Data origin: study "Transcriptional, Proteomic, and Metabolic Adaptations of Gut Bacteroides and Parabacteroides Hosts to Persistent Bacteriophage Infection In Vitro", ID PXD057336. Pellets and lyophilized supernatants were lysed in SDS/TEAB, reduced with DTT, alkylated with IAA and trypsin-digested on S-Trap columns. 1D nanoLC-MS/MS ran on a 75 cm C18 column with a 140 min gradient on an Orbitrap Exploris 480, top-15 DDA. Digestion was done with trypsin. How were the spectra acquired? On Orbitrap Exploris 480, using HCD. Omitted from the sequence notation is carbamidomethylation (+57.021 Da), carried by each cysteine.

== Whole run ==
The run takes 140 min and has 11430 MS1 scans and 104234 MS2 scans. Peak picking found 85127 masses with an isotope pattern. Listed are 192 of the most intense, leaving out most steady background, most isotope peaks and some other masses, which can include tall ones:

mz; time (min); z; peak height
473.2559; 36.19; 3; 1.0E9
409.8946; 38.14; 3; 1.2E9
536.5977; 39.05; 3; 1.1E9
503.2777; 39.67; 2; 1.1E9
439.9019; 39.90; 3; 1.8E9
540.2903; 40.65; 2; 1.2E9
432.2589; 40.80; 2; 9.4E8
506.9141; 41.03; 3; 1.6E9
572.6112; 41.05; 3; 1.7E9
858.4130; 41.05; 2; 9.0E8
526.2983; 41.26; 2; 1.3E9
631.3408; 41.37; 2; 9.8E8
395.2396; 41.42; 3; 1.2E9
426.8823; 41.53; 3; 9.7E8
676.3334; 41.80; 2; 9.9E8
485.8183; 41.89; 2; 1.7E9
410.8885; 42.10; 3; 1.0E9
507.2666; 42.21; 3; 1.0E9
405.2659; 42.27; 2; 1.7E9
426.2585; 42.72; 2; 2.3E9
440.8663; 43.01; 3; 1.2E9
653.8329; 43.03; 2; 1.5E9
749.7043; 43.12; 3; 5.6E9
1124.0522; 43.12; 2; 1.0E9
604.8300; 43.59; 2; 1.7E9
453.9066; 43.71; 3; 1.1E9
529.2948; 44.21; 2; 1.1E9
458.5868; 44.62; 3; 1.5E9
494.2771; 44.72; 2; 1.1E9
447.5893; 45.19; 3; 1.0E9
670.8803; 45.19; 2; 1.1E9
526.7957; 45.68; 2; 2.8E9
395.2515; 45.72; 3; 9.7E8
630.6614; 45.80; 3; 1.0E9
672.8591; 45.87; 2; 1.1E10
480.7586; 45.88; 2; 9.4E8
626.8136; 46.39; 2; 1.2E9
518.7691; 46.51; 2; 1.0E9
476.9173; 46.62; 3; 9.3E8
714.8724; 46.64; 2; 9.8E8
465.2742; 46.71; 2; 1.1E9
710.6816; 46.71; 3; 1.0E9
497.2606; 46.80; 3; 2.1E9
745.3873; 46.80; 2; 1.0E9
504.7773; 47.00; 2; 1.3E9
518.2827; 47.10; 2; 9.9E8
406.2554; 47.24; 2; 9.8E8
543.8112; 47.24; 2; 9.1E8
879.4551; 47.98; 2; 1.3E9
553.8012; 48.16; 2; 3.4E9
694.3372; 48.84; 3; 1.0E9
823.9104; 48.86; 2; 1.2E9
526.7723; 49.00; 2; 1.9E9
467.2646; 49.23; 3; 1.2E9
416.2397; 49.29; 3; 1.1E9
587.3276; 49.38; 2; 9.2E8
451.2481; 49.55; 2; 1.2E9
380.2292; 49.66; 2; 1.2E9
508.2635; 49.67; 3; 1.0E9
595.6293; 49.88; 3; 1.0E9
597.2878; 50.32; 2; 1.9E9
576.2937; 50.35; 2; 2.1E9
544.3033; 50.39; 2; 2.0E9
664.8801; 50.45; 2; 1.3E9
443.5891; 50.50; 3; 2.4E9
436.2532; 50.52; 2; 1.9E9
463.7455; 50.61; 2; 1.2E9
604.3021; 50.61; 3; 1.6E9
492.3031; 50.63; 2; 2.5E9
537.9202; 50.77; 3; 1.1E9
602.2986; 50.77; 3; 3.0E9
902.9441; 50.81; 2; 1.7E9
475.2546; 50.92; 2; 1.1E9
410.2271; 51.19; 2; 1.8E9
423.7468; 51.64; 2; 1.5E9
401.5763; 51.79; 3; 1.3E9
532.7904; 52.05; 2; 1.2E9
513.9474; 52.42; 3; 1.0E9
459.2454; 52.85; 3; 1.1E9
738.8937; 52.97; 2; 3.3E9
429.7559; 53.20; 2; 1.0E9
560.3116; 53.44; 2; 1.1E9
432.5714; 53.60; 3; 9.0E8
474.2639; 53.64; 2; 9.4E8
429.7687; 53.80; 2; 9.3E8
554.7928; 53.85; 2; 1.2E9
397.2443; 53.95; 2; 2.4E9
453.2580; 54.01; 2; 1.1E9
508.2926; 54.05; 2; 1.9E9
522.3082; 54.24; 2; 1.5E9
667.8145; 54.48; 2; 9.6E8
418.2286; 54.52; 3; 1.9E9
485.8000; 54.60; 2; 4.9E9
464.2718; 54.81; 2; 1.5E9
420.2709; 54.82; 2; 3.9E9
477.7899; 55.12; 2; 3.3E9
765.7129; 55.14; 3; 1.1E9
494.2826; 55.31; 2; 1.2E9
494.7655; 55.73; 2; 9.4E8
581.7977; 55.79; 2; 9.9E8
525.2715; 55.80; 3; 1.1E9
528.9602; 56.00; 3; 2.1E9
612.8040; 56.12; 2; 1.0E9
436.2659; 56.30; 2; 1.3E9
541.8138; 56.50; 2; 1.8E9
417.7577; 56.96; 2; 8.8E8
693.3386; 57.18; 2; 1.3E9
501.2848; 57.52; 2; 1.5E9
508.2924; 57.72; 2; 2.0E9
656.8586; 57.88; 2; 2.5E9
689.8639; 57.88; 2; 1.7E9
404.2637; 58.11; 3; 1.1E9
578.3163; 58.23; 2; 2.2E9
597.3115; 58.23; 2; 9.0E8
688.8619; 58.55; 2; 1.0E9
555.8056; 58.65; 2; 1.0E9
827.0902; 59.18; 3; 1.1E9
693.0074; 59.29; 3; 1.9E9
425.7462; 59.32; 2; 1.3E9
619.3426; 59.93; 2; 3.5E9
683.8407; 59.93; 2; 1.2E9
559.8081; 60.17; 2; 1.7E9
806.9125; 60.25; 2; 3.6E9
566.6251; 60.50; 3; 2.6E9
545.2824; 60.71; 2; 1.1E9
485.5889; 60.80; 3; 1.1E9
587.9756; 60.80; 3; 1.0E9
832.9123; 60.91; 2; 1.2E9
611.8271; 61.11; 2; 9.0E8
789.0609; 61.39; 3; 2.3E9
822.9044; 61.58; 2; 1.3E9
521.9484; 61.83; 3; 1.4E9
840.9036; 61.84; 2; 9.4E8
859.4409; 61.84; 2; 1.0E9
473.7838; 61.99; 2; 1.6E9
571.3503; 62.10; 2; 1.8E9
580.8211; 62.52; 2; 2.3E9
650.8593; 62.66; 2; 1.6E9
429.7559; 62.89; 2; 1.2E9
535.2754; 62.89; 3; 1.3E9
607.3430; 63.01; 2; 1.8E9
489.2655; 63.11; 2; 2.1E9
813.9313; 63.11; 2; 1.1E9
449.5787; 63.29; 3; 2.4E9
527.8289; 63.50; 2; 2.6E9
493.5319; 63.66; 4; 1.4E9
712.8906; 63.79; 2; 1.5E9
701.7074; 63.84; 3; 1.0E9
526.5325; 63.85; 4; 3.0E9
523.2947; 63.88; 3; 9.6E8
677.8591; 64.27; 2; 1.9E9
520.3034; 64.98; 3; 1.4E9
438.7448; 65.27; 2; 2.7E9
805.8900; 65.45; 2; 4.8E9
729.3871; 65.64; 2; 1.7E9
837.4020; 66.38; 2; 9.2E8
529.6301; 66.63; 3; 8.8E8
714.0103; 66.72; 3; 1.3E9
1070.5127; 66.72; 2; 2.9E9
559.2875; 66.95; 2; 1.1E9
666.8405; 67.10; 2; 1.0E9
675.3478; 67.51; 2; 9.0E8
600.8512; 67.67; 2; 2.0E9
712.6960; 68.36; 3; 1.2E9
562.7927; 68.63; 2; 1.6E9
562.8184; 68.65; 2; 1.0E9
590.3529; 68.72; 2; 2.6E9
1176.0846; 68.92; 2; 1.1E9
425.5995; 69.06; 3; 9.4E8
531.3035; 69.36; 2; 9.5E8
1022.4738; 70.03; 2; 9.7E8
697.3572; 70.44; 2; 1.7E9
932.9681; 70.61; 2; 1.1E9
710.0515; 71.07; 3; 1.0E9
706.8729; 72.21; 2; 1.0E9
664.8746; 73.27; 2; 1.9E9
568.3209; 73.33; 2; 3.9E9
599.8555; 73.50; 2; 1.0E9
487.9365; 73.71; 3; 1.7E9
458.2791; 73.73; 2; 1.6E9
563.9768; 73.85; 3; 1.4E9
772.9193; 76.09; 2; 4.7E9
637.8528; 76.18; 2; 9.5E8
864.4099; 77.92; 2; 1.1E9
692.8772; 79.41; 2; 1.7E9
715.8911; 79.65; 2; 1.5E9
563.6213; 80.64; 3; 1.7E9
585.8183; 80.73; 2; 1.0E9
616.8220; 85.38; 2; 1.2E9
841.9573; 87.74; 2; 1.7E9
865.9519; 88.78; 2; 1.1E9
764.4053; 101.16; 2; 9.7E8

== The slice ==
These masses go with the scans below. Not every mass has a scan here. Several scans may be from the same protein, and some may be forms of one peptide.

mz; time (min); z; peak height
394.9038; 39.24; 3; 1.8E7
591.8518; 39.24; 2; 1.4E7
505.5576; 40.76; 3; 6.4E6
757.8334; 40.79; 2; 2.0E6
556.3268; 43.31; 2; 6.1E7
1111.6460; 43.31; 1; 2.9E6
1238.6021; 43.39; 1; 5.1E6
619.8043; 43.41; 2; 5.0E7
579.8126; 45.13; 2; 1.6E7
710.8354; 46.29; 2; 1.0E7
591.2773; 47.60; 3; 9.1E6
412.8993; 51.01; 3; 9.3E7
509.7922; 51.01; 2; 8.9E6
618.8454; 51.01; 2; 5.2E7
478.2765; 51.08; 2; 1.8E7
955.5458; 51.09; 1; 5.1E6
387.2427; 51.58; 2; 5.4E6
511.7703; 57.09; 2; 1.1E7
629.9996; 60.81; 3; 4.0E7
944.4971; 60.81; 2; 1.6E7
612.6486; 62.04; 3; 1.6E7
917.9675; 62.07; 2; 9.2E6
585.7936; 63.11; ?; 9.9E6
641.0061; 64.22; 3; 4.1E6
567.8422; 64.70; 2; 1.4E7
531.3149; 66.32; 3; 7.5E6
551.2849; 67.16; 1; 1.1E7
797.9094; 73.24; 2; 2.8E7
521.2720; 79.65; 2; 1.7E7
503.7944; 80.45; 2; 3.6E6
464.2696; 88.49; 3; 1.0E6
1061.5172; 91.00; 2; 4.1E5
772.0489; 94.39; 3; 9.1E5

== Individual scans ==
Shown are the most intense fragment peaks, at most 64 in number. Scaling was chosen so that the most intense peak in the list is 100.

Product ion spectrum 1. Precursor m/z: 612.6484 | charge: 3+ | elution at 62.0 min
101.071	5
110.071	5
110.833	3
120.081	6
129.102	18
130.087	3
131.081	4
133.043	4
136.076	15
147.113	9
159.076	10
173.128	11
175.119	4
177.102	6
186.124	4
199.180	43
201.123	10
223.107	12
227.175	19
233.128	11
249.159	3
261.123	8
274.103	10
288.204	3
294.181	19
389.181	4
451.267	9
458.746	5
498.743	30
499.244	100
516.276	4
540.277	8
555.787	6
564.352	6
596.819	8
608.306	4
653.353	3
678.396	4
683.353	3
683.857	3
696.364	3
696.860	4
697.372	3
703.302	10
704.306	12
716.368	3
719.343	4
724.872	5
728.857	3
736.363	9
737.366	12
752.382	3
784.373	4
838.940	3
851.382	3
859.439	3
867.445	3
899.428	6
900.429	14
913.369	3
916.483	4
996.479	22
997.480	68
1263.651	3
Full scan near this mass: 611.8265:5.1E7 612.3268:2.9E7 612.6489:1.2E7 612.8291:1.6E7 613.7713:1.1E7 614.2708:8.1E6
Rank 1: TGDLGKLDENNNLYIR via the M+1 peak
Posterior probability: 90%
Protein: Long-chain fatty acid--CoA ligase (DWX27_15745, A0A3E4KYR4, Bacteroides intestinalis)
Fragment assignments:
a2	131.08
imm Y	136.08
b2	159.08
y1	175.12
b3	274.10
y2	288.20
y3	451.27
y4	564.35
y5	678.40
y11++	696.36
y11++ 13C	696.86
y12-NH3++	716.37
y12++	724.87
y14++	838.94
y15++	867.45
y10	1263.65

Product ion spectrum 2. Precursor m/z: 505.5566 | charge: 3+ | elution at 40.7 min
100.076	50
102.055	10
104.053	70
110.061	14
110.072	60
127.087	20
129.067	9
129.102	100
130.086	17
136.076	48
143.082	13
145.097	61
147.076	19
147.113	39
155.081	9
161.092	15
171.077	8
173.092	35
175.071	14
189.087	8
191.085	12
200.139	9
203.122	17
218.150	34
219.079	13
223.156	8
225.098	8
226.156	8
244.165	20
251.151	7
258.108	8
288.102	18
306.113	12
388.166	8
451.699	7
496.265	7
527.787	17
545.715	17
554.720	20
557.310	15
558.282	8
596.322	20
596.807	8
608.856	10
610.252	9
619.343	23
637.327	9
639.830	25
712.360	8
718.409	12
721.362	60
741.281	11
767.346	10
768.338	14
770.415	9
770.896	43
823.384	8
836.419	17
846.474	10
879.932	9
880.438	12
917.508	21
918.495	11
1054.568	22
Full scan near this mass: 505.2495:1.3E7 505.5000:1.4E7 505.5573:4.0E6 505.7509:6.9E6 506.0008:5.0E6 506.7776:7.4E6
Rank 1: HLDDEMHETYPK
Posterior probability: 99%
Protein: Long-chain fatty acid--CoA ligase (DWX27_15745, A0A3E4KYR4, Bacteroides intestinalis)
Fragment assignments:
imm E	102.06
imm M	104.05
imm H	110.07
y1-H2O	129.10
y1-NH3	130.09
imm Y	136.08
y1	147.11
a2	223.16
y2-H2O	226.16
y2	244.17
b2	251.15
b9-H2O++	545.72
b9++	554.72
b5	610.25
y5	637.33
b6	741.28
Apparently also in the isolation window: ATSSMVYSHHAQVSNSIAK, 4+, precursor 505.25. Ions: b2 173.09, y2 218.15, y6 619.34, y7 718.41, y9 917.51, y10 1054.57

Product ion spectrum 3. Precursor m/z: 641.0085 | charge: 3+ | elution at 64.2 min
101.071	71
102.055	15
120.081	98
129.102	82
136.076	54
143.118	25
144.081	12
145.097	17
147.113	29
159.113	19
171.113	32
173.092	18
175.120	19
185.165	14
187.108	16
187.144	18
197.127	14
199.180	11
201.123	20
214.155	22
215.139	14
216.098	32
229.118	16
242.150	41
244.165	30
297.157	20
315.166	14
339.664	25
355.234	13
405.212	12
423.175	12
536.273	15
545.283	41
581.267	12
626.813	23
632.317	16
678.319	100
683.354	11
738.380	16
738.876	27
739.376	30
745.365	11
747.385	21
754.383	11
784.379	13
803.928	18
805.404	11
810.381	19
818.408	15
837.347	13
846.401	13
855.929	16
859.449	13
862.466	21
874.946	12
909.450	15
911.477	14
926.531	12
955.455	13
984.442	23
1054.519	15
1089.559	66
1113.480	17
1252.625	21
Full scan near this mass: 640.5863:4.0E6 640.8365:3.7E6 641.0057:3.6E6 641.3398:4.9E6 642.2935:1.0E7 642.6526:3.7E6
Rank 1: VSQIQLYPNEFEKTPK
Posterior probability: 99%
Protein: Long-chain fatty acid--CoA ligase (DWX27_15745, A0A3E4KYR4, Bacteroides intestinalis)
Fragment assignments:
imm Q	101.07
imm E	102.06
imm F	120.08
y1-H2O	129.10
imm Y	136.08
y1	147.11
a2	159.11
b2	187.11
y2	244.17
b3-H2O	297.16
b3	315.17
IQL internal	355.23
QLY internal	405.21
y9-H2O++	536.27
y9++	545.28
y10++	626.81
y11++	683.35
y12-H2O++	738.38
y12-NH3++	738.88
y12-NH3++ 13C	739.38
y12++	747.39
y13++	803.93
y14-NH3++	859.45
y15++	911.48
y9	1089.56
y10	1252.63

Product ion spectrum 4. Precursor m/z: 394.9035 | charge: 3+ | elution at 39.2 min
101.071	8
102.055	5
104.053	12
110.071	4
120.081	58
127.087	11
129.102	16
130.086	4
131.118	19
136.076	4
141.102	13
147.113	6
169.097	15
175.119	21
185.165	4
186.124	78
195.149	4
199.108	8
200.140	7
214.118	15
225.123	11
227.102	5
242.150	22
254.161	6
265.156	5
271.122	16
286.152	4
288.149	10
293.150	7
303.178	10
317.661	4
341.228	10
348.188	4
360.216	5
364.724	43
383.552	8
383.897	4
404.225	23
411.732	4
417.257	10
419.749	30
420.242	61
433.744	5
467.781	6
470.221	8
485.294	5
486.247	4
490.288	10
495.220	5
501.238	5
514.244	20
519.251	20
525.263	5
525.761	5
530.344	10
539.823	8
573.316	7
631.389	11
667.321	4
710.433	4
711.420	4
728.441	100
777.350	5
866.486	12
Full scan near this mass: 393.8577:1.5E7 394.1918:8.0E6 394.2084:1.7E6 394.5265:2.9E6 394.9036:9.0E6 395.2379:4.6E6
Rank 1: NVIQPTINKR
Posterior probability: 99%
Protein: Long-chain fatty acid--CoA ligase (DWX27_15745, A0A3E4KYR4, Bacteroides intestinalis)
Fragment assignments:
imm Q	101.07
y1	175.12
a2	186.12
PT internal	199.11
b2	214.12
IQ internal	242.15
y6++	364.72
y3	417.26
y7-H2O++	419.75
y7-NH3++	420.24
y8++	485.29
y4	530.34
y5	631.39
y6-H2O	710.43
y6-NH3	711.42
y6	728.44

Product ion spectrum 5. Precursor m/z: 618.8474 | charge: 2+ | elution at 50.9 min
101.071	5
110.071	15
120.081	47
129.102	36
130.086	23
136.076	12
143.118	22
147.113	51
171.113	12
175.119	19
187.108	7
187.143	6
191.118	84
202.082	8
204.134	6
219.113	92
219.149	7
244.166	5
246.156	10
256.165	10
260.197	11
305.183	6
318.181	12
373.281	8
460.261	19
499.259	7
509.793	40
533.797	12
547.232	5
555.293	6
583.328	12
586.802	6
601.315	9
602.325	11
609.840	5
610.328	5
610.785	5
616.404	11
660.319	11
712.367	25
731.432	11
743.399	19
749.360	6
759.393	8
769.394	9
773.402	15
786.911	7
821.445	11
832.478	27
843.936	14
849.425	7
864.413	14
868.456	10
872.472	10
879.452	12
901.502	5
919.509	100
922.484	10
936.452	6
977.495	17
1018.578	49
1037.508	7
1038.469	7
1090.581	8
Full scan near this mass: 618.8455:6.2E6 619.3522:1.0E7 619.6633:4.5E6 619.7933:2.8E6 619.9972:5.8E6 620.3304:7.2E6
Rank 1: AFVSTDKDLIK
Posterior probability: 99%
Protein: Lactaldehyde reductase (fucO, A0A6N2U182, Bacteroides intestinalis)
Fragment assignments:
imm F	120.08
y1-H2O	129.10
y1-NH3	130.09
y1	147.11
VS internal	187.11
a2	191.12
b2	219.11
y2	260.20
b3	318.18
y3	373.28
y8++	460.26
y9++	509.79
y10++	583.33
prec-H2O++	609.84
prec-NH3++	610.33
y5	616.40
y6	731.43
y7	832.48
b8	864.41
y8-H2O	901.50
y8	919.51
b9	977.50
y9	1018.58
b10	1090.58

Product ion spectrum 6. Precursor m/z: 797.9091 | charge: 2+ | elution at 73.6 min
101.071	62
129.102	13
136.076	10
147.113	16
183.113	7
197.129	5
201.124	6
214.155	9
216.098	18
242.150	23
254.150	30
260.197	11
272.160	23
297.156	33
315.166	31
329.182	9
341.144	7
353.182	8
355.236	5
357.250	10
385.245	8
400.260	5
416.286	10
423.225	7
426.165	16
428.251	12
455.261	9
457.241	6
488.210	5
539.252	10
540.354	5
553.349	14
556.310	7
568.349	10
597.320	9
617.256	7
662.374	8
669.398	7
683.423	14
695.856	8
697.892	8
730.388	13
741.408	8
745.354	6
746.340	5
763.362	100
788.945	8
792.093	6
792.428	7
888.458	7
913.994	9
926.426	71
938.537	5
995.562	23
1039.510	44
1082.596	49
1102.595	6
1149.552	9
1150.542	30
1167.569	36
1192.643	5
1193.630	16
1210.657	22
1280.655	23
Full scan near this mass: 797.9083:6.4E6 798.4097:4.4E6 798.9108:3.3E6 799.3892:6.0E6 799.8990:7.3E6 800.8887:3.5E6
Compared with scan 3, this peptide measures about 326.20 Da lighter. Shared peaks include that scan's b3 and y1. Shifted by that mass: scan 3's y9 to 763.36 (y6 here), y10 to 926.43 (y7 here).
Rank 1: VSQIQLYPNEFEK
Posterior probability: 99%
Protein: Long-chain fatty acid--CoA ligase (DWX27_15745, A0A3E4KYR4, Bacteroides intestinalis)
Fragment assignments:
imm Q	101.07
y1-H2O	129.10
imm Y	136.08
y1	147.11
QI-CO internal	214.16
SQ internal	216.10
QI internal	242.15
b3-H2O	297.16
b3	315.17
SQI internal	329.18
PNE internal	341.14
IQL internal	355.24
y3	423.23
b4	428.25
SQIQ internal	457.24
b5	556.31
PNEFE internal	617.26
b6	669.40
y11-H2O++	695.86
y6-H2O	745.35
y6-NH3	746.34
y6	763.36
y7	926.43
y8	1039.51
y9-H2O	1149.55
y9-NH3	1150.54
y9	1167.57
y10	1280.66
Apparently also in the isolation window: ISALQGSFKGVFVNK, 2+, precursor 797.95. Ions: b2 201.12, b3 272.16, b4 385.25, y10 1082.60, y11 1210.66

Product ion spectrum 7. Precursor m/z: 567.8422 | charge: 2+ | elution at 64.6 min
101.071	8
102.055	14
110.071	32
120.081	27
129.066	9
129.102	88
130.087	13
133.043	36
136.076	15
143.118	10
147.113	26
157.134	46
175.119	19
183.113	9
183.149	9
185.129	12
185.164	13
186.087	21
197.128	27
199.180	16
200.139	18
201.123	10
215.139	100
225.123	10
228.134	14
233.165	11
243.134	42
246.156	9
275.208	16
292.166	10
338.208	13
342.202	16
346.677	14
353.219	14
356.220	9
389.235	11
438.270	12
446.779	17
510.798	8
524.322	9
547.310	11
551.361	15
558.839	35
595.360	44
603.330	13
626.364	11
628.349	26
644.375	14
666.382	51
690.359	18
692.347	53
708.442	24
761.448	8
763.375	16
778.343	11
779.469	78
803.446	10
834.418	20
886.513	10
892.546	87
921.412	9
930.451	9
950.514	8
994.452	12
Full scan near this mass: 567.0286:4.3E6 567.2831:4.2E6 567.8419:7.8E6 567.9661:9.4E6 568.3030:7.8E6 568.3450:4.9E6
Rank 1: EIILDLYKK
Posterior probability: 99%
Protein: Lactaldehyde reductase (fucO, A0A6N2U182, Bacteroides intestinalis)
Fragment assignments:
a1	102.06
y1-H2O	129.10
y1-NH3	130.09
imm Y	136.08
y1	147.11
a2	215.14
b2-H2O	225.12
b2	243.13
y2	275.21
b3-H2O	338.21
ILD internal	342.20
b3	356.22
y3	438.27
y7++	446.78
y4	551.36
prec-H2O++	558.84
y5	666.38
y6-H2O	761.45
y6	779.47
y7	892.55
Apparently also in the isolation window: NKPIAAICAAPM(+15.99)MLGK, 3+, precursor 567.97. Ions: b5 524.32, b6 595.36, y6 692.35, b7 708.44, y8 834.42, y9 994.45

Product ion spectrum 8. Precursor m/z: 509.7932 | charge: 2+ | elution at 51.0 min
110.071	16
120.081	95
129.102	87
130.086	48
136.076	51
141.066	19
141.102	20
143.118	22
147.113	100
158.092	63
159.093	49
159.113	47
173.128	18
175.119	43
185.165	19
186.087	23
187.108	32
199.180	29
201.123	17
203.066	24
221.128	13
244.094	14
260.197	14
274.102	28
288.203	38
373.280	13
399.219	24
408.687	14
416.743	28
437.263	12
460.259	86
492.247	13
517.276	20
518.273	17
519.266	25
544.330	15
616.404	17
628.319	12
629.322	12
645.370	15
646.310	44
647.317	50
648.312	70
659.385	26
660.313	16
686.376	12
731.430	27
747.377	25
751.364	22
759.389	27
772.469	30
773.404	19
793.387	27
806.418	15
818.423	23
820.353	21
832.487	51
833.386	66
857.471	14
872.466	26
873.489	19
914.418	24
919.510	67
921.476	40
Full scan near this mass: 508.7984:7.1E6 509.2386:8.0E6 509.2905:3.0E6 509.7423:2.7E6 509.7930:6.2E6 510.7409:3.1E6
Compared with scan 5, this peptide measures about 218.11 Da lighter. The two peak together, so the shorter may have broken off the longer in the ion source. The peaks in common include scan 5's y1, y2, y3, y5, y6, y8 and y8++. Moved by the same mass: that scan's b8 to 646.31 (b6 here), b9 to 759.39 (b7 here), b10 to 872.47 (b8 here).
Rank 1: VSTDKDLIK
Posterior probability: 99%
Protein: Lactaldehyde reductase (fucO, A0A6N2U182, Bacteroides intestinalis)
Fragment assignments:
y1-H2O	129.10
y1-NH3	130.09
y1	147.11
a2	159.11
b2	187.11
y2	260.20
y3	373.28
y7++	416.74
y8++	460.26
y5	616.40
b6	646.31
y6	731.43
b7	759.39
b8	872.47
y8	919.51

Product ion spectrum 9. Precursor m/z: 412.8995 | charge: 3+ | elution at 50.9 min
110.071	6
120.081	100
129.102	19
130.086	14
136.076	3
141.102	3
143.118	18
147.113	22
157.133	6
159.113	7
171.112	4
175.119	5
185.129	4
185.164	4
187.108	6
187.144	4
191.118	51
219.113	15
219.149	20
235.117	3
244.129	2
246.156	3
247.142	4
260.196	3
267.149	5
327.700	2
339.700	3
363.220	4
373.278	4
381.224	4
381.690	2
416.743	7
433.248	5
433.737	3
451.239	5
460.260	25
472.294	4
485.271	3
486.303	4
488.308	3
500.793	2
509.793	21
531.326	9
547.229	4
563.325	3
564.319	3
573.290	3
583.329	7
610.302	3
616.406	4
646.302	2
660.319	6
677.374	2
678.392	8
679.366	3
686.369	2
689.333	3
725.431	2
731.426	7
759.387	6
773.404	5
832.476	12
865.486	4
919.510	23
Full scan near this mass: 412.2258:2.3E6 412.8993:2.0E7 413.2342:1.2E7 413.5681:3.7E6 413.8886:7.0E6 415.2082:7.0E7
The same neutral mass as scan 5, in a different charge state and at about the same time. Recurring here: scan 5's y3, y5, y6, y7, y8, y8++, y9++ and y10++.
Rank 1: AFVSTDKDLIK
Posterior probability: 99%
Protein: Lactaldehyde reductase (fucO, A0A6N2U182, Bacteroides intestinalis)
Fragment assignments:
imm F	120.08
y1-H2O	129.10
y1-NH3	130.09
y1	147.11
VS-CO internal	159.11
VS internal	187.11
y3++	187.14
a2	191.12
b2	219.11
FV-CO internal	219.15
DK internal	244.13
FV internal	247.14
y2	260.20
y3	373.28
y7++	416.74
y8++	460.26
y4	488.31
y9-H2O++	500.79
y9++	509.79
y10++	583.33
y5	616.41
y6	731.43
y7	832.48
y8	919.51

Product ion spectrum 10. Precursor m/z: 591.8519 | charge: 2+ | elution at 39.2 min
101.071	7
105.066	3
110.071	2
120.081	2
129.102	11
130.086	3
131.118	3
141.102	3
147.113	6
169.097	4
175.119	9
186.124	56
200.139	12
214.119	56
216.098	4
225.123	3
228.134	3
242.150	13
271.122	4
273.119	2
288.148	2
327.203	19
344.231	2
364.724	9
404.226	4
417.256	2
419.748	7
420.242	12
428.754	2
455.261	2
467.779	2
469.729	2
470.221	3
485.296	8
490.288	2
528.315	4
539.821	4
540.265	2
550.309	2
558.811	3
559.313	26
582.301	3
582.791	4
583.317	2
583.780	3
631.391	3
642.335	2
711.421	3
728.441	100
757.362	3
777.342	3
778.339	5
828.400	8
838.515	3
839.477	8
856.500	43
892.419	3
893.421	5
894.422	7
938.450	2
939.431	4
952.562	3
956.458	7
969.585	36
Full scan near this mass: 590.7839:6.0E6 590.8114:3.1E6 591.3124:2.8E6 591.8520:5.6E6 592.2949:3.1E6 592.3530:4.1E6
The same neutral mass as scan 4, at another charge and at about the same time. Shared peaks include that scan's b2, y1, y3, y5, y6, y6++ and y8++.
Rank 1: NVIQPTINKR
Posterior probability: 99%
Protein: Long-chain fatty acid--CoA ligase (DWX27_15745, A0A3E4KYR4, Bacteroides intestinalis)
Fragment assignments:
imm Q	101.07
y1	175.12
a2	186.12
b2	214.12
IQ internal	242.15
b3	327.20
y6++	364.72
y3	417.26
y7-H2O++	419.75
y7-NH3++	420.24
y7++	428.75
b4	455.26
y8++	485.30
y5	631.39
y6-NH3	711.42
y6	728.44
y7-NH3	839.48
y7	856.50
y8-NH3	952.56
y8	969.59
Apparently also in the isolation window: NLQADHATWK, 2+, precursor 592.29. Ions: y1 147.11, b2 228.13, y5 642.34, y6 757.36, y7 828.40, y8 956.46

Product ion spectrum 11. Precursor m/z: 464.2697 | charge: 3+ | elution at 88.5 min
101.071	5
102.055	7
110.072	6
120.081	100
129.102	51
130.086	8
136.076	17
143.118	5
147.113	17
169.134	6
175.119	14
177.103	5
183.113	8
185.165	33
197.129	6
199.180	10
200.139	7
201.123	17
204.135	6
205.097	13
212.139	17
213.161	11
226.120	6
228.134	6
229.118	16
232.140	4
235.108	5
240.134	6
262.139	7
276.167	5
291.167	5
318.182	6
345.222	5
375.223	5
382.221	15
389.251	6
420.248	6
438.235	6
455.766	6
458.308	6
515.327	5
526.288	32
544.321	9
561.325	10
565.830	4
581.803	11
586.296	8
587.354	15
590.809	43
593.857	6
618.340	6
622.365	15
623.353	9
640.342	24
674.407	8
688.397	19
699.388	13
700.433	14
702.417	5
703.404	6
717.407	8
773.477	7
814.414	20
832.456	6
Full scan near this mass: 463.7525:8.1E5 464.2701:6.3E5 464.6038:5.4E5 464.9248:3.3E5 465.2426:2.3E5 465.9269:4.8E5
Rank 1: FGVADKVLSVLDK
Posterior probability: 99%
Protein: Lactaldehyde reductase (fucO, A0A6N2U182, Bacteroides intestinalis)
Fragment assignments:
imm F	120.08
y1-H2O	129.10
y1-NH3	130.09
y1	147.11
a2	177.10
b2	205.10
GVA internal	228.13
y2	262.14
a3	276.17
y3	375.22
y10++	544.32
y5	561.33
y11++	593.86
y12++	622.37
y6	674.41
b7-H2O	699.39
y7	773.48

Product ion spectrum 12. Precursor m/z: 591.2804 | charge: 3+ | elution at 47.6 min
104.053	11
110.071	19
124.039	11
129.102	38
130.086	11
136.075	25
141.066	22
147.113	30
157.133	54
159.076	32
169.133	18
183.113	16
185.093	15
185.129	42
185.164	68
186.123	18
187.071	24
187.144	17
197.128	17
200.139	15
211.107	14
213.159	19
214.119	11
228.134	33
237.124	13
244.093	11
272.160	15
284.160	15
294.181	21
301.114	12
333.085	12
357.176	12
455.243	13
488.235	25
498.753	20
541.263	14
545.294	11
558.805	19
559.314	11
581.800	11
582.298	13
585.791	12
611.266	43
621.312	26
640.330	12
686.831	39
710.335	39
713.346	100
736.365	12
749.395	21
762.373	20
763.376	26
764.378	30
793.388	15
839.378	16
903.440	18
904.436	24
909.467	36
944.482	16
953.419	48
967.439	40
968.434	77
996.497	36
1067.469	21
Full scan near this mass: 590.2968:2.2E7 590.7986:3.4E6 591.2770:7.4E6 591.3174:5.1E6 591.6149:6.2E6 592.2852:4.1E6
Rank 1: GENVMAGYYKNPEATK
Posterior probability: 90%
Protein: Long-chain fatty acid--CoA ligase (DWX27_15745, A0A3E4KYR4, Bacteroides intestinalis)
Fragment assignments:
imm M	104.05
y1-H2O	129.10
y1-NH3	130.09
imm Y	136.08
y1	147.11
a2	159.08
b2	187.07
b3	301.11
y5	545.29
y10++	585.79
y11++	621.31
y12++	686.83
y13++	736.37
y14++	793.39
Apparently also in the isolation window: AISPVPQPEDK, 2+, precursor 590.82. Ions: b2 185.13, b3 272.16, y4 488.24, y6 713.35, y8 909.47, y9 996.50

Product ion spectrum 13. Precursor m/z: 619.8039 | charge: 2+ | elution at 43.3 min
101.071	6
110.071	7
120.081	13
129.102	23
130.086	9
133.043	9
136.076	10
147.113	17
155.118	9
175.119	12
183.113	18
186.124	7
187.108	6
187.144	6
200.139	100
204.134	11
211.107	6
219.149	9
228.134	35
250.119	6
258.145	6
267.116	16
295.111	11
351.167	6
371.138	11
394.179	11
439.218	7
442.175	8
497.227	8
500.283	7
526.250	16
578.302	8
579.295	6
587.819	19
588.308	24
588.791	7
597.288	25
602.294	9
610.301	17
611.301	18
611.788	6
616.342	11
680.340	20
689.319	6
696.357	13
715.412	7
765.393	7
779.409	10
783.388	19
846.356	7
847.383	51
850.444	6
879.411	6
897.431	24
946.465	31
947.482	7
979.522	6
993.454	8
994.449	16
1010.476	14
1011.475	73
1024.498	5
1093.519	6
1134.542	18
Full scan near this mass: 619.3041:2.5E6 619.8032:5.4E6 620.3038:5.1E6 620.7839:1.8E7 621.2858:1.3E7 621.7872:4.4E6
Rank 1: NLNNSVASYEK
Posterior probability: 99%
Protein: Long-chain fatty acid--CoA ligase (DWX27_15745, A0A3E4KYR4, Bacteroides intestinalis)
Fragment assignments:
y1-H2O	129.10
y1-NH3	130.09
imm Y	136.08
y1	147.11
SV internal	187.11
a2	200.14
b2-NH3	211.11
b2	228.13
y2-H2O	258.15
y3	439.22
y4	526.25
y5	597.29
y6	696.36
y7	783.39
y8	897.43
y9-H2O	993.45
y9-NH3	994.45
y9	1011.48
Apparently also in the isolation window: QVCAVGTTVM(+15.99)R, 2+, precursor 619.30. Ions: y1 175.12, y6 680.34, y7 779.41, y8 850.44, y9 1010.48

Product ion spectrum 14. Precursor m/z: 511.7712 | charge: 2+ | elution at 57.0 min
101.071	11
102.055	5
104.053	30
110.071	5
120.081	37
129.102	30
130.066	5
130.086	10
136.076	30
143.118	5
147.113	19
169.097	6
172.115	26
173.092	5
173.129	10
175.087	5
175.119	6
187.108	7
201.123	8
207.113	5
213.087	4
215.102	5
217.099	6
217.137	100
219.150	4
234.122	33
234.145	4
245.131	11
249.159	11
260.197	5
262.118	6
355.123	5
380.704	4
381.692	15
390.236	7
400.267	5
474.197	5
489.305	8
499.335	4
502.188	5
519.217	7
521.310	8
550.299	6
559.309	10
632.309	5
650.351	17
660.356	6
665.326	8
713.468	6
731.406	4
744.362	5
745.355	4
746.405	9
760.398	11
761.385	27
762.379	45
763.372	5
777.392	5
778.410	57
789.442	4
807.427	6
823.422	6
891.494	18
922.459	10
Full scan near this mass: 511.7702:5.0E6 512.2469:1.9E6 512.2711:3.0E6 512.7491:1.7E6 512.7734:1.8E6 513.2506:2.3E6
Rank 1: MIQENFIK
Posterior probability: 99%
Protein: Long-chain fatty acid--CoA ligase (DWX27_15745, A0A3E4KYR4, Bacteroides intestinalis)
Fragment assignments:
imm Q	101.07
imm E	102.06
imm M	104.05
imm F	120.08
y1-H2O	129.10
y1-NH3	130.09
y1	147.11
a2	217.14
b2	245.13
y2	260.20
y6-H2O++	380.70
y3-NH3	390.24
QENF internal	519.22
y4	521.31
y5	650.35
y6-H2O	760.40
y6-NH3	761.39
y6	778.41
y7	891.49
Apparently also in the isolation window: NFPDFQQK, 2+, precursor 512.25. Ions: b2 262.12, b4 474.20, y4 550.30, y5 665.33, y6 762.38

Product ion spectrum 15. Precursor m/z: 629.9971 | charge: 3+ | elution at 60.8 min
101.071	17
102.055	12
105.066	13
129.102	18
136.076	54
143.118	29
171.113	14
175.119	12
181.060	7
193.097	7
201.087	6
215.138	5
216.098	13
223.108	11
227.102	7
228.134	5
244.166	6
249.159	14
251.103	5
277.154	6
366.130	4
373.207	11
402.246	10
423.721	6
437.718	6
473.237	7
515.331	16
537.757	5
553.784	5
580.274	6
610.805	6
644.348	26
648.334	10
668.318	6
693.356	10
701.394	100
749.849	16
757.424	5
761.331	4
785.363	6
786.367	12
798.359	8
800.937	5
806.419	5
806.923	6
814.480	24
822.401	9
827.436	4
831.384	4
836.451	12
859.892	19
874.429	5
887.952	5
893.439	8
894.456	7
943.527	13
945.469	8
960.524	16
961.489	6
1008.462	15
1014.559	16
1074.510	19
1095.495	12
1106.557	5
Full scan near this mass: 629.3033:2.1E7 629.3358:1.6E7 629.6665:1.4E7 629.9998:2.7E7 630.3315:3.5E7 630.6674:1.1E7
Rank 1: IYKENPEAEIGEIQVR
Posterior probability: 99%
Protein: Long-chain fatty acid--CoA ligase (DWX27_15745, A0A3E4KYR4, Bacteroides intestinalis)
Fragment assignments:
imm Q	101.07
imm E	102.06
imm Y	136.08
IG-CO internal	143.12
IG internal	171.11
y1	175.12
EA internal	201.09
PE internal	227.10
QV internal	228.13
a2	249.16
b2	277.15
y3	402.25
b7++	437.72
b8++	473.24
y4	515.33
b9++	537.76
b5	648.33
y6	701.39
y14++	806.42
y14++ 13C	806.92
y7	814.48
b7	874.43
y15++	887.95
y8	943.53
b8	945.47
y9	1014.56
b9	1074.51
Apparently also in the isolation window: YSDAELEEFR, 2+, precursor 629.78. Ions: b2 251.10, b3 366.13, y4 580.27, y5 693.36, y6 822.40, y7 893.44, y8 1008.46, y9 1095.50

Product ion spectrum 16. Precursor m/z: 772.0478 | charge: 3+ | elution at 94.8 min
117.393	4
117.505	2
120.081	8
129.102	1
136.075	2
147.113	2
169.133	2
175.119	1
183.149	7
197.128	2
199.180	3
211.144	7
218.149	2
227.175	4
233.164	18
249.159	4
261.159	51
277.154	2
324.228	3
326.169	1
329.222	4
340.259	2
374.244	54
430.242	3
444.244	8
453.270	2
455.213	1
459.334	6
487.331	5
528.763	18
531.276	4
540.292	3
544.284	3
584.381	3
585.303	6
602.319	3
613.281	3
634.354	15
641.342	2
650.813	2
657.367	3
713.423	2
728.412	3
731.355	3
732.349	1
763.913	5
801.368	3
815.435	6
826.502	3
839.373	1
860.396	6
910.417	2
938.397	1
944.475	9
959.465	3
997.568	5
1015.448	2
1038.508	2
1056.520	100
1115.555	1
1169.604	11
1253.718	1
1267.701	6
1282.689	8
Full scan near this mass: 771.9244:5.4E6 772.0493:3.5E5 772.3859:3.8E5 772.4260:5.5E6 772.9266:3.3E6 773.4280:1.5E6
Rank 1: ESDLDKLATAAIADVCTPGNPR
Posterior probability: 90%
Protein: Lactaldehyde reductase (fucO, A0A6N2U182, Bacteroides intestinalis)
Fragment assignments:
y1	175.12
y5	540.29
y6	641.34
y7	801.37
y9	1015.45
b11	1115.56
Apparently also in the isolation window: FLLLPVEEASPEAK, 2+, precursor 771.92. Ions: y1 147.11, y2 218.15, b2 261.16, b3 374.24, y4 444.24, b4 487.33, y5 531.28, b5 584.38, y6 602.32, y7 731.36, y8 860.40, y9 959.47, y10 1056.52, y11 1169.60, y12 1282.69

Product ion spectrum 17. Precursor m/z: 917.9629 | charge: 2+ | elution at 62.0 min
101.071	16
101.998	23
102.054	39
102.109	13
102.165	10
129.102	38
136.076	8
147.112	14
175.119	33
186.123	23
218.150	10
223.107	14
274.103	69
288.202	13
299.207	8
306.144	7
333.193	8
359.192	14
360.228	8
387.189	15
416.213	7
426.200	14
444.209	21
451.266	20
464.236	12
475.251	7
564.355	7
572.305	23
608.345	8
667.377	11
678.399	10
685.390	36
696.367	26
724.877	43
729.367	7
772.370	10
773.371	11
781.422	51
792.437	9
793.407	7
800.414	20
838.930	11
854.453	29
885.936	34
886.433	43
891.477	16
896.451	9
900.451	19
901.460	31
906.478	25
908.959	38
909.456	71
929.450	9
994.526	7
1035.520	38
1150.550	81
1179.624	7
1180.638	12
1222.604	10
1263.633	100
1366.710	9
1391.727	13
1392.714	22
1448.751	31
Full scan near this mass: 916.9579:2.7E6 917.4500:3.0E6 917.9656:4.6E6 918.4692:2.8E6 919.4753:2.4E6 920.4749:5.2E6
Rank 1: TGDLGKLDENNNLYIR
Posterior probability: 90%
Protein: Long-chain fatty acid--CoA ligase (DWX27_15745, A0A3E4KYR4, Bacteroides intestinalis)
Fragment assignments:
imm E	102.05
imm Y	136.08
y1	175.12
GK internal	186.12
b3	274.10
y2	288.20
LGK internal	299.21
a4	359.19
b4	387.19
a5	416.21
b5-H2O	426.20
b5	444.21
y3	451.27
y4	564.36
b6	572.31
b7-H2O	667.38
y5	678.40
b7	685.39
y11++	696.37
y12++	724.88
y13++	781.42
y6	792.44
b8	800.41
y14++	838.93
a9	901.46
y7	906.48
prec-H2O++	908.96
prec-NH3++	909.46
b9	929.45
y8	1035.52
y9	1150.55
y10	1263.63
y11	1391.73
y12	1448.75

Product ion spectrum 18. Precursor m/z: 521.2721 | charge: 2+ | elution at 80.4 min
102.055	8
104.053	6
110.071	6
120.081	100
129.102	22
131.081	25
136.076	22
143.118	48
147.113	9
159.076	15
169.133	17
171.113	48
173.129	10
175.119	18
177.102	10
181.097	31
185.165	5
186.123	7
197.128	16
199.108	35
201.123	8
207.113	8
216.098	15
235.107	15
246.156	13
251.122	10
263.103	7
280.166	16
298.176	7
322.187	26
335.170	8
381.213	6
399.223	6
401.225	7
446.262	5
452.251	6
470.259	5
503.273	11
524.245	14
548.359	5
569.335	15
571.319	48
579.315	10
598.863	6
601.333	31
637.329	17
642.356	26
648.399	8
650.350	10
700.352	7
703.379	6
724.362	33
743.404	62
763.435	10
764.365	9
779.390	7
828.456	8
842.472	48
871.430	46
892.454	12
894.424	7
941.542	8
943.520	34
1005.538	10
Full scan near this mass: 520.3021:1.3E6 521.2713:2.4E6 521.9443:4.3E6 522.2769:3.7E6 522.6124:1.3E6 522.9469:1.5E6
Rank 1: AVFSLSDFR
Posterior probability: 99%
Protein: Long-chain fatty acid--CoA ligase (DWX27_15745, A0A3E4KYR4, Bacteroides intestinalis)
Fragment assignments:
imm F	120.08
a2	143.12
b2	171.11
y1	175.12
y2	322.19
y4	524.25
y5	637.33
y6	724.36
y7	871.43
Apparently also in the isolation window: SAGFPVIKDLM(+15.99)VDR, 3+, precursor 521.94. Ions: b2 159.08, b3 216.10, y6 764.37, y7 892.45, y8 1005.54

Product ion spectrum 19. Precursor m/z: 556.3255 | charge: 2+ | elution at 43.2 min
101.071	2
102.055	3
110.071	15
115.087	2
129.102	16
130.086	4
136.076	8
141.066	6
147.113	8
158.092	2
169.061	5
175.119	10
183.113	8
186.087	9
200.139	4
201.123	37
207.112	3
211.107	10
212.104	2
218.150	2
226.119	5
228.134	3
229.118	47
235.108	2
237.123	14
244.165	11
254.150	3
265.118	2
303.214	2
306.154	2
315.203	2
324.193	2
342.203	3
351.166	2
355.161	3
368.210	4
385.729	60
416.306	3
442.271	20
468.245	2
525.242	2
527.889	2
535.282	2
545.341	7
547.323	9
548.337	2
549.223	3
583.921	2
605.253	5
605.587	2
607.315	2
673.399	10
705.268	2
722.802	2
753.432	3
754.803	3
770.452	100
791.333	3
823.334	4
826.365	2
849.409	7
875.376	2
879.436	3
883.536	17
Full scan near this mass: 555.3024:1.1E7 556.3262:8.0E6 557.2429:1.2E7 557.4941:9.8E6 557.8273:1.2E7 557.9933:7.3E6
Rank 1: EVLPQEIKR
Posterior probability: 99%
Protein: Lactaldehyde reductase (fucO, A0A6N2U182, Bacteroides intestinalis)
Fragment assignments:
imm Q	101.07
a1	102.06
y1-NH3	158.09
y1	175.12
a2	201.12
b2-H2O	211.11
PQ internal	226.12
b2	229.12
y2	303.21
b3-H2O	324.19
b3	342.20
PQE internal	355.16
y6++	385.73
y7++	442.27
LPQE internal	468.25
y4	545.34
prec-H2O++	547.32
y5	673.40
y6-NH3	753.43
y6	770.45
y7	883.54

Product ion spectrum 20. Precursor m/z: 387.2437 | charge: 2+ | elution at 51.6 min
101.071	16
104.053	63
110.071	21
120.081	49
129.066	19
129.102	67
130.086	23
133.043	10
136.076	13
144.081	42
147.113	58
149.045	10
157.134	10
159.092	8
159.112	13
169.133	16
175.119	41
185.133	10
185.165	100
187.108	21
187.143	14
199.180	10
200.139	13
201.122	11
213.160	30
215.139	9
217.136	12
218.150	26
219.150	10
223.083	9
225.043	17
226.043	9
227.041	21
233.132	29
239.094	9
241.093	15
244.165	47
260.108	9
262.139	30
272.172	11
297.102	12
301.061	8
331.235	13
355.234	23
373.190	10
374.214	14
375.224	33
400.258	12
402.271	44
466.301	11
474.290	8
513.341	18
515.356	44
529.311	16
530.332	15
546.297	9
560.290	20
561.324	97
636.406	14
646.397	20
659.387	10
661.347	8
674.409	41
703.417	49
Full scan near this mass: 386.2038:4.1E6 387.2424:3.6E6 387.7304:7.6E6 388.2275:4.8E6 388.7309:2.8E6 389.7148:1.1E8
Relative to scan 11, the neutral mass is about 617.31 Da lighter. The peaks in common include scan 11's y1, y2, y3, y5 and y6.
Rank 1: VLSVLDK
Posterior probability: 99%
Protein: Lactaldehyde reductase (fucO, A0A6N2U182, Bacteroides intestinalis)
Fragment assignments:
y1-H2O	129.10
y1-NH3	130.09
y1	147.11
a2	185.17
b2	213.16
y2	262.14
y3	375.22
y4	474.29
y5	561.32
y6	674.41
Apparently also in the isolation window: AGMIALAK, 2+, precursor 387.73. Ions: b2 129.07, y2 218.15, b3 260.11, y3 331.24, b4 373.19, y4 402.27, y5 515.36, y6 646.40, y7 703.42

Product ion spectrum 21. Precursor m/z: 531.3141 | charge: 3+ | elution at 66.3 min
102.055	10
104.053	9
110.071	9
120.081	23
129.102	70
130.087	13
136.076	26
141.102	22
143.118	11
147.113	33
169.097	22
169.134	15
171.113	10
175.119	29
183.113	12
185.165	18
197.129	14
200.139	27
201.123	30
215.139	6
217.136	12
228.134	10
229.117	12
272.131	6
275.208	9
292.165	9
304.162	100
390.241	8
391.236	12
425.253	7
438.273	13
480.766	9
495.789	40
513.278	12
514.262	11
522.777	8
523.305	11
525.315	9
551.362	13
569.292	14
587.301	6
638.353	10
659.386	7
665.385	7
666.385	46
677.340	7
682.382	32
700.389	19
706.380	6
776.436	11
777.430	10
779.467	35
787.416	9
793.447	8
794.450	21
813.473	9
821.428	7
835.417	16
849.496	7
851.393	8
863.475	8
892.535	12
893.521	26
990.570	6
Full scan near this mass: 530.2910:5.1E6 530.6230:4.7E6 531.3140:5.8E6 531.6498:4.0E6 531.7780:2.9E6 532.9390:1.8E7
Relative to scan 7, the neutral mass is about 457.25 Da heavier. Recurring here: scan 7's y1, y2, y3, y4, y5 and y6. Shifted by that mass: that scan's b2 to 700.39 (b6 here), b3 to 813.47 (b7 here).
Rank 1: EVTKEIILDLYKK
Posterior probability: 99%
Protein: Lactaldehyde reductase (fucO, A0A6N2U182, Bacteroides intestinalis)
Fragment assignments:
a1	102.06
y1-H2O	129.10
y1-NH3	130.09
imm Y	136.08
y1	147.11
a2	201.12
b2	229.12
y2	275.21
y6++	390.24
y3	438.27
prec-H2O+++	525.32
y4	551.36
b5-H2O	569.29
b5	587.30
y5	666.39
b6-H2O	682.38
b6	700.39
y6	779.47
b7	813.47

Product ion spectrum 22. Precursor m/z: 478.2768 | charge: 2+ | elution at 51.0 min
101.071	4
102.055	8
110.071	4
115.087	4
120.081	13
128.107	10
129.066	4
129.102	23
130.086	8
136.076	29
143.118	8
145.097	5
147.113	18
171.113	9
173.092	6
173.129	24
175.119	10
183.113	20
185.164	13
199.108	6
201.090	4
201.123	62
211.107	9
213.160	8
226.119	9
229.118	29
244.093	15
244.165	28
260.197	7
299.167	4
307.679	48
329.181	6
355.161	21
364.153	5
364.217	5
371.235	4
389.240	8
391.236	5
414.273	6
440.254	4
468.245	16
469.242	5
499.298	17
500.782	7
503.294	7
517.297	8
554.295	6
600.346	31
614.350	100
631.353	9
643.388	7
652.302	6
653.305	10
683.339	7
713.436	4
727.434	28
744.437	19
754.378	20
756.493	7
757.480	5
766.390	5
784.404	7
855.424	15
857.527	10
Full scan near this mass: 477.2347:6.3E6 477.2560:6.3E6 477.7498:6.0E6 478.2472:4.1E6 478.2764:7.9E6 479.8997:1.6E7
Compared with scan 19, this peptide measures about 156.10 Da lighter. Shared peaks include that scan's b2. Moved by the same mass, divided by the ion's charge: scan 19's y2 to 147.11 (y1 here), y4 to 389.24 (y3 here), y5 to 517.30 (y4 here), y6 to 614.35 (y5 here), y6++ to 307.68 (y5++ here).
Rank 1: EVLPQEIK
Posterior probability: 99%
Protein: Lactaldehyde reductase (fucO, A0A6N2U182, Bacteroides intestinalis)
Fragment assignments:
imm Q	101.07
a1	102.06
y1-H2O	129.10
y1-NH3	130.09
y1	147.11
a2	201.12
b2-H2O	211.11
b2	229.12
y2	260.20
y5-NH3++	299.17
y5++	307.68
PQE internal	355.16
y6++	364.22
y3	389.24
LPQE internal	468.25
y4	517.30
y5	614.35
y6	727.43
Apparently also in the isolation window: VTAEYFPK, 2+, precursor 477.75. Ions: y2 244.17, y3 391.24, y4 554.30, y5 683.34, y6 754.38, y7 855.42

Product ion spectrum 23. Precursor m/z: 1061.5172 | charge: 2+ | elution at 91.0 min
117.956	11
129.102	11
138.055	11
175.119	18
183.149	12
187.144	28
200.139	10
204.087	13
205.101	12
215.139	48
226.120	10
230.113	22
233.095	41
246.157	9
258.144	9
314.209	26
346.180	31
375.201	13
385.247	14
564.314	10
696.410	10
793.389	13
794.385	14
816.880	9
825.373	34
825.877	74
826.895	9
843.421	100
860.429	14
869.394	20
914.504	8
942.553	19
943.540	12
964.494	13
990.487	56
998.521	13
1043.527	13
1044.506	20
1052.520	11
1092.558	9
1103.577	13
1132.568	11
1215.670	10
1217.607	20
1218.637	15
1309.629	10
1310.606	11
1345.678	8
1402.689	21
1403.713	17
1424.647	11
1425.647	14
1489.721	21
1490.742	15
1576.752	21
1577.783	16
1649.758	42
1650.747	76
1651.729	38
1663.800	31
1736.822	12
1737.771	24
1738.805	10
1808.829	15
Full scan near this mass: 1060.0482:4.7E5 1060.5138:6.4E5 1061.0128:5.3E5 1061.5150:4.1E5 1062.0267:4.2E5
Rank 1: TMILSSSGQNIFPEEIEAR
Posterior probability: 90%
Protein: Long-chain fatty acid--CoA ligase (DWX27_15745, A0A3E4KYR4, Bacteroides intestinalis)
Fragment assignments:
y1	175.12
a2	205.10
b2	233.10
y2	246.16
ILS internal	314.21
b3	346.18
y3	375.20
y7	843.42
y8	990.49
prec-H2O++	1052.52
y9	1103.58
b11	1132.57
y10	1217.61
y11	1345.68
y12	1402.69
y13	1489.72
y14	1576.75
y15	1663.80

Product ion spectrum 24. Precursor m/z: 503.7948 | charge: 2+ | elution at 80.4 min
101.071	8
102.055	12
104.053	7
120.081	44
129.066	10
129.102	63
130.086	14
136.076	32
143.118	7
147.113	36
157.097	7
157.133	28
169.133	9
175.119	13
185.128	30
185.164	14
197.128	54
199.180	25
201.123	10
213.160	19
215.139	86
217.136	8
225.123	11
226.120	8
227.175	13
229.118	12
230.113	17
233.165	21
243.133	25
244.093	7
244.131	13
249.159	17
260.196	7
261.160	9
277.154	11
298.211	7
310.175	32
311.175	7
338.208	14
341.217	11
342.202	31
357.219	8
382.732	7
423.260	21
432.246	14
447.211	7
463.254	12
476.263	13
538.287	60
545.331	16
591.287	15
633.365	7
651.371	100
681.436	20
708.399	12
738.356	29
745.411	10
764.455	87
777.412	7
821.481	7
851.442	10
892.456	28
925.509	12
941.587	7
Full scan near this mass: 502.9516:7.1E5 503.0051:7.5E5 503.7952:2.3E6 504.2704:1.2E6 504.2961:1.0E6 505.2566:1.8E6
Against scan 7, this peptide measures about 128.09 Da lighter. Recurring here: scan 7's b2 and y1. Moved by the same mass: that scan's y3 to 310.18 (y2 here), y4 to 423.26 (y3 here), y5 to 538.29 (y4 here), y6 to 651.37 (y5 here), y7 to 764.46 (y6 here).
Rank 1: EIILDLYK
Posterior probability: 99%
Protein: Lactaldehyde reductase (fucO, A0A6N2U182, Bacteroides intestinalis)
Fragment assignments:
a1	102.06
y1-H2O	129.10
y1-NH3	130.09
imm Y	136.08
y1	147.11
II-CO internal	199.18
LD-CO internal	201.12
a2	215.14
b2-H2O	225.12
II internal	227.18
LD internal	229.12
b2	243.13
LY-CO internal	249.16
LY internal	277.15
y2	310.18
b3-H2O	338.21
ILD internal	342.20
y6++	382.73
y3	423.26
y4	538.29
y5-H2O	633.37
y5	651.37
y6	764.46

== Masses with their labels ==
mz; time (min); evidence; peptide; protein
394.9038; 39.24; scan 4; NVIQPTINKR; Long-chain fatty acid--CoA ligase (A0A3E4KYR4)
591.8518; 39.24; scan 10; NVIQPTINKR; Long-chain fatty acid--CoA ligase (A0A3E4KYR4)
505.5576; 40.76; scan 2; HLDDEMHETYPK; Long-chain fatty acid--CoA ligase (A0A3E4KYR4)
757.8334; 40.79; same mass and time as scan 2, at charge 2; HLDDEMHETYPK; Long-chain fatty acid--CoA ligase (A0A3E4KYR4)
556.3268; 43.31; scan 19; EVLPQEIKR; fucO
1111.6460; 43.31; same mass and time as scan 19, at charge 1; EVLPQEIKR; fucO
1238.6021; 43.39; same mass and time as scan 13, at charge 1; NLNNSVASYEK; Long-chain fatty acid--CoA ligase (A0A3E4KYR4)
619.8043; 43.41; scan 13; NLNNSVASYEK; Long-chain fatty acid--CoA ligase (A0A3E4KYR4)
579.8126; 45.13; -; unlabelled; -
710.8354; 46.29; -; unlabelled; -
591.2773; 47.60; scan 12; GENVMAGYYKNPEATK; Long-chain fatty acid--CoA ligase (A0A3E4KYR4)
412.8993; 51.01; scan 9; AFVSTDKDLIK; fucO
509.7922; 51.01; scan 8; VSTDKDLIK; fucO
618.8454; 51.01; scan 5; AFVSTDKDLIK; fucO
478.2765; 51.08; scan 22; EVLPQEIK; fucO
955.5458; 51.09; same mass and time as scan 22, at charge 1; EVLPQEIK; fucO
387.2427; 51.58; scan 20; VLSVLDK; fucO
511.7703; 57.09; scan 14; MIQENFIK; Long-chain fatty acid--CoA ligase (A0A3E4KYR4)
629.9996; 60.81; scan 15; IYKENPEAEIGEIQVR; Long-chain fatty acid--CoA ligase (A0A3E4KYR4)
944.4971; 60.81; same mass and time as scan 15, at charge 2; IYKENPEAEIGEIQVR; Long-chain fatty acid--CoA ligase (A0A3E4KYR4)
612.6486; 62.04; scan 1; TGDLGKLDENNNLYIR via the M+1 peak; Long-chain fatty acid--CoA ligase (A0A3E4KYR4)
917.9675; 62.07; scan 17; TGDLGKLDENNNLYIR; Long-chain fatty acid--CoA ligase (A0A3E4KYR4)
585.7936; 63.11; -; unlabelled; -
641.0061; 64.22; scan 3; VSQIQLYPNEFEKTPK; Long-chain fatty acid--CoA ligase (A0A3E4KYR4)
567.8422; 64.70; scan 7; EIILDLYKK; fucO
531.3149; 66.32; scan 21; EVTKEIILDLYKK; fucO
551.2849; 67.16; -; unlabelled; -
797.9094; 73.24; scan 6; VSQIQLYPNEFEK; Long-chain fatty acid--CoA ligase (A0A3E4KYR4)
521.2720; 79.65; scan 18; AVFSLSDFR; Long-chain fatty acid--CoA ligase (A0A3E4KYR4)
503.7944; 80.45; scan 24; EIILDLYK; fucO
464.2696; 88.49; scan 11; FGVADKVLSVLDK; fucO
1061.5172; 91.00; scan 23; TMILSSSGQNIFPEEIEAR; Long-chain fatty acid--CoA ligase (A0A3E4KYR4)
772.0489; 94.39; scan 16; ESDLDKLATAAIADVCTPGNPR; fucO

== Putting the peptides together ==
- Scans 1, 2, 3, 4, 6, 10, 12, 13, 14, 15, 17, 18 and 23: 11 peptides of Long-chain fatty acid--CoA ligase (DWX27_15745, A0A3E4KYR4, Bacteroides intestinalis). These scans cover residues 1-8, 127-135, 151-162, 284-293, 386-417, 428-443, 448-466 and 517-543 of its 557 residues.
- Scans 5, 7, 8, 9, 11, 16, 19, 20, 21, 22 and 24: 10 peptides of Lactaldehyde reductase (fucO, A0A6N2U182, Bacteroides intestinalis). These scans cover residues 70-78, 84-107 and 399-433 of its 435 residues.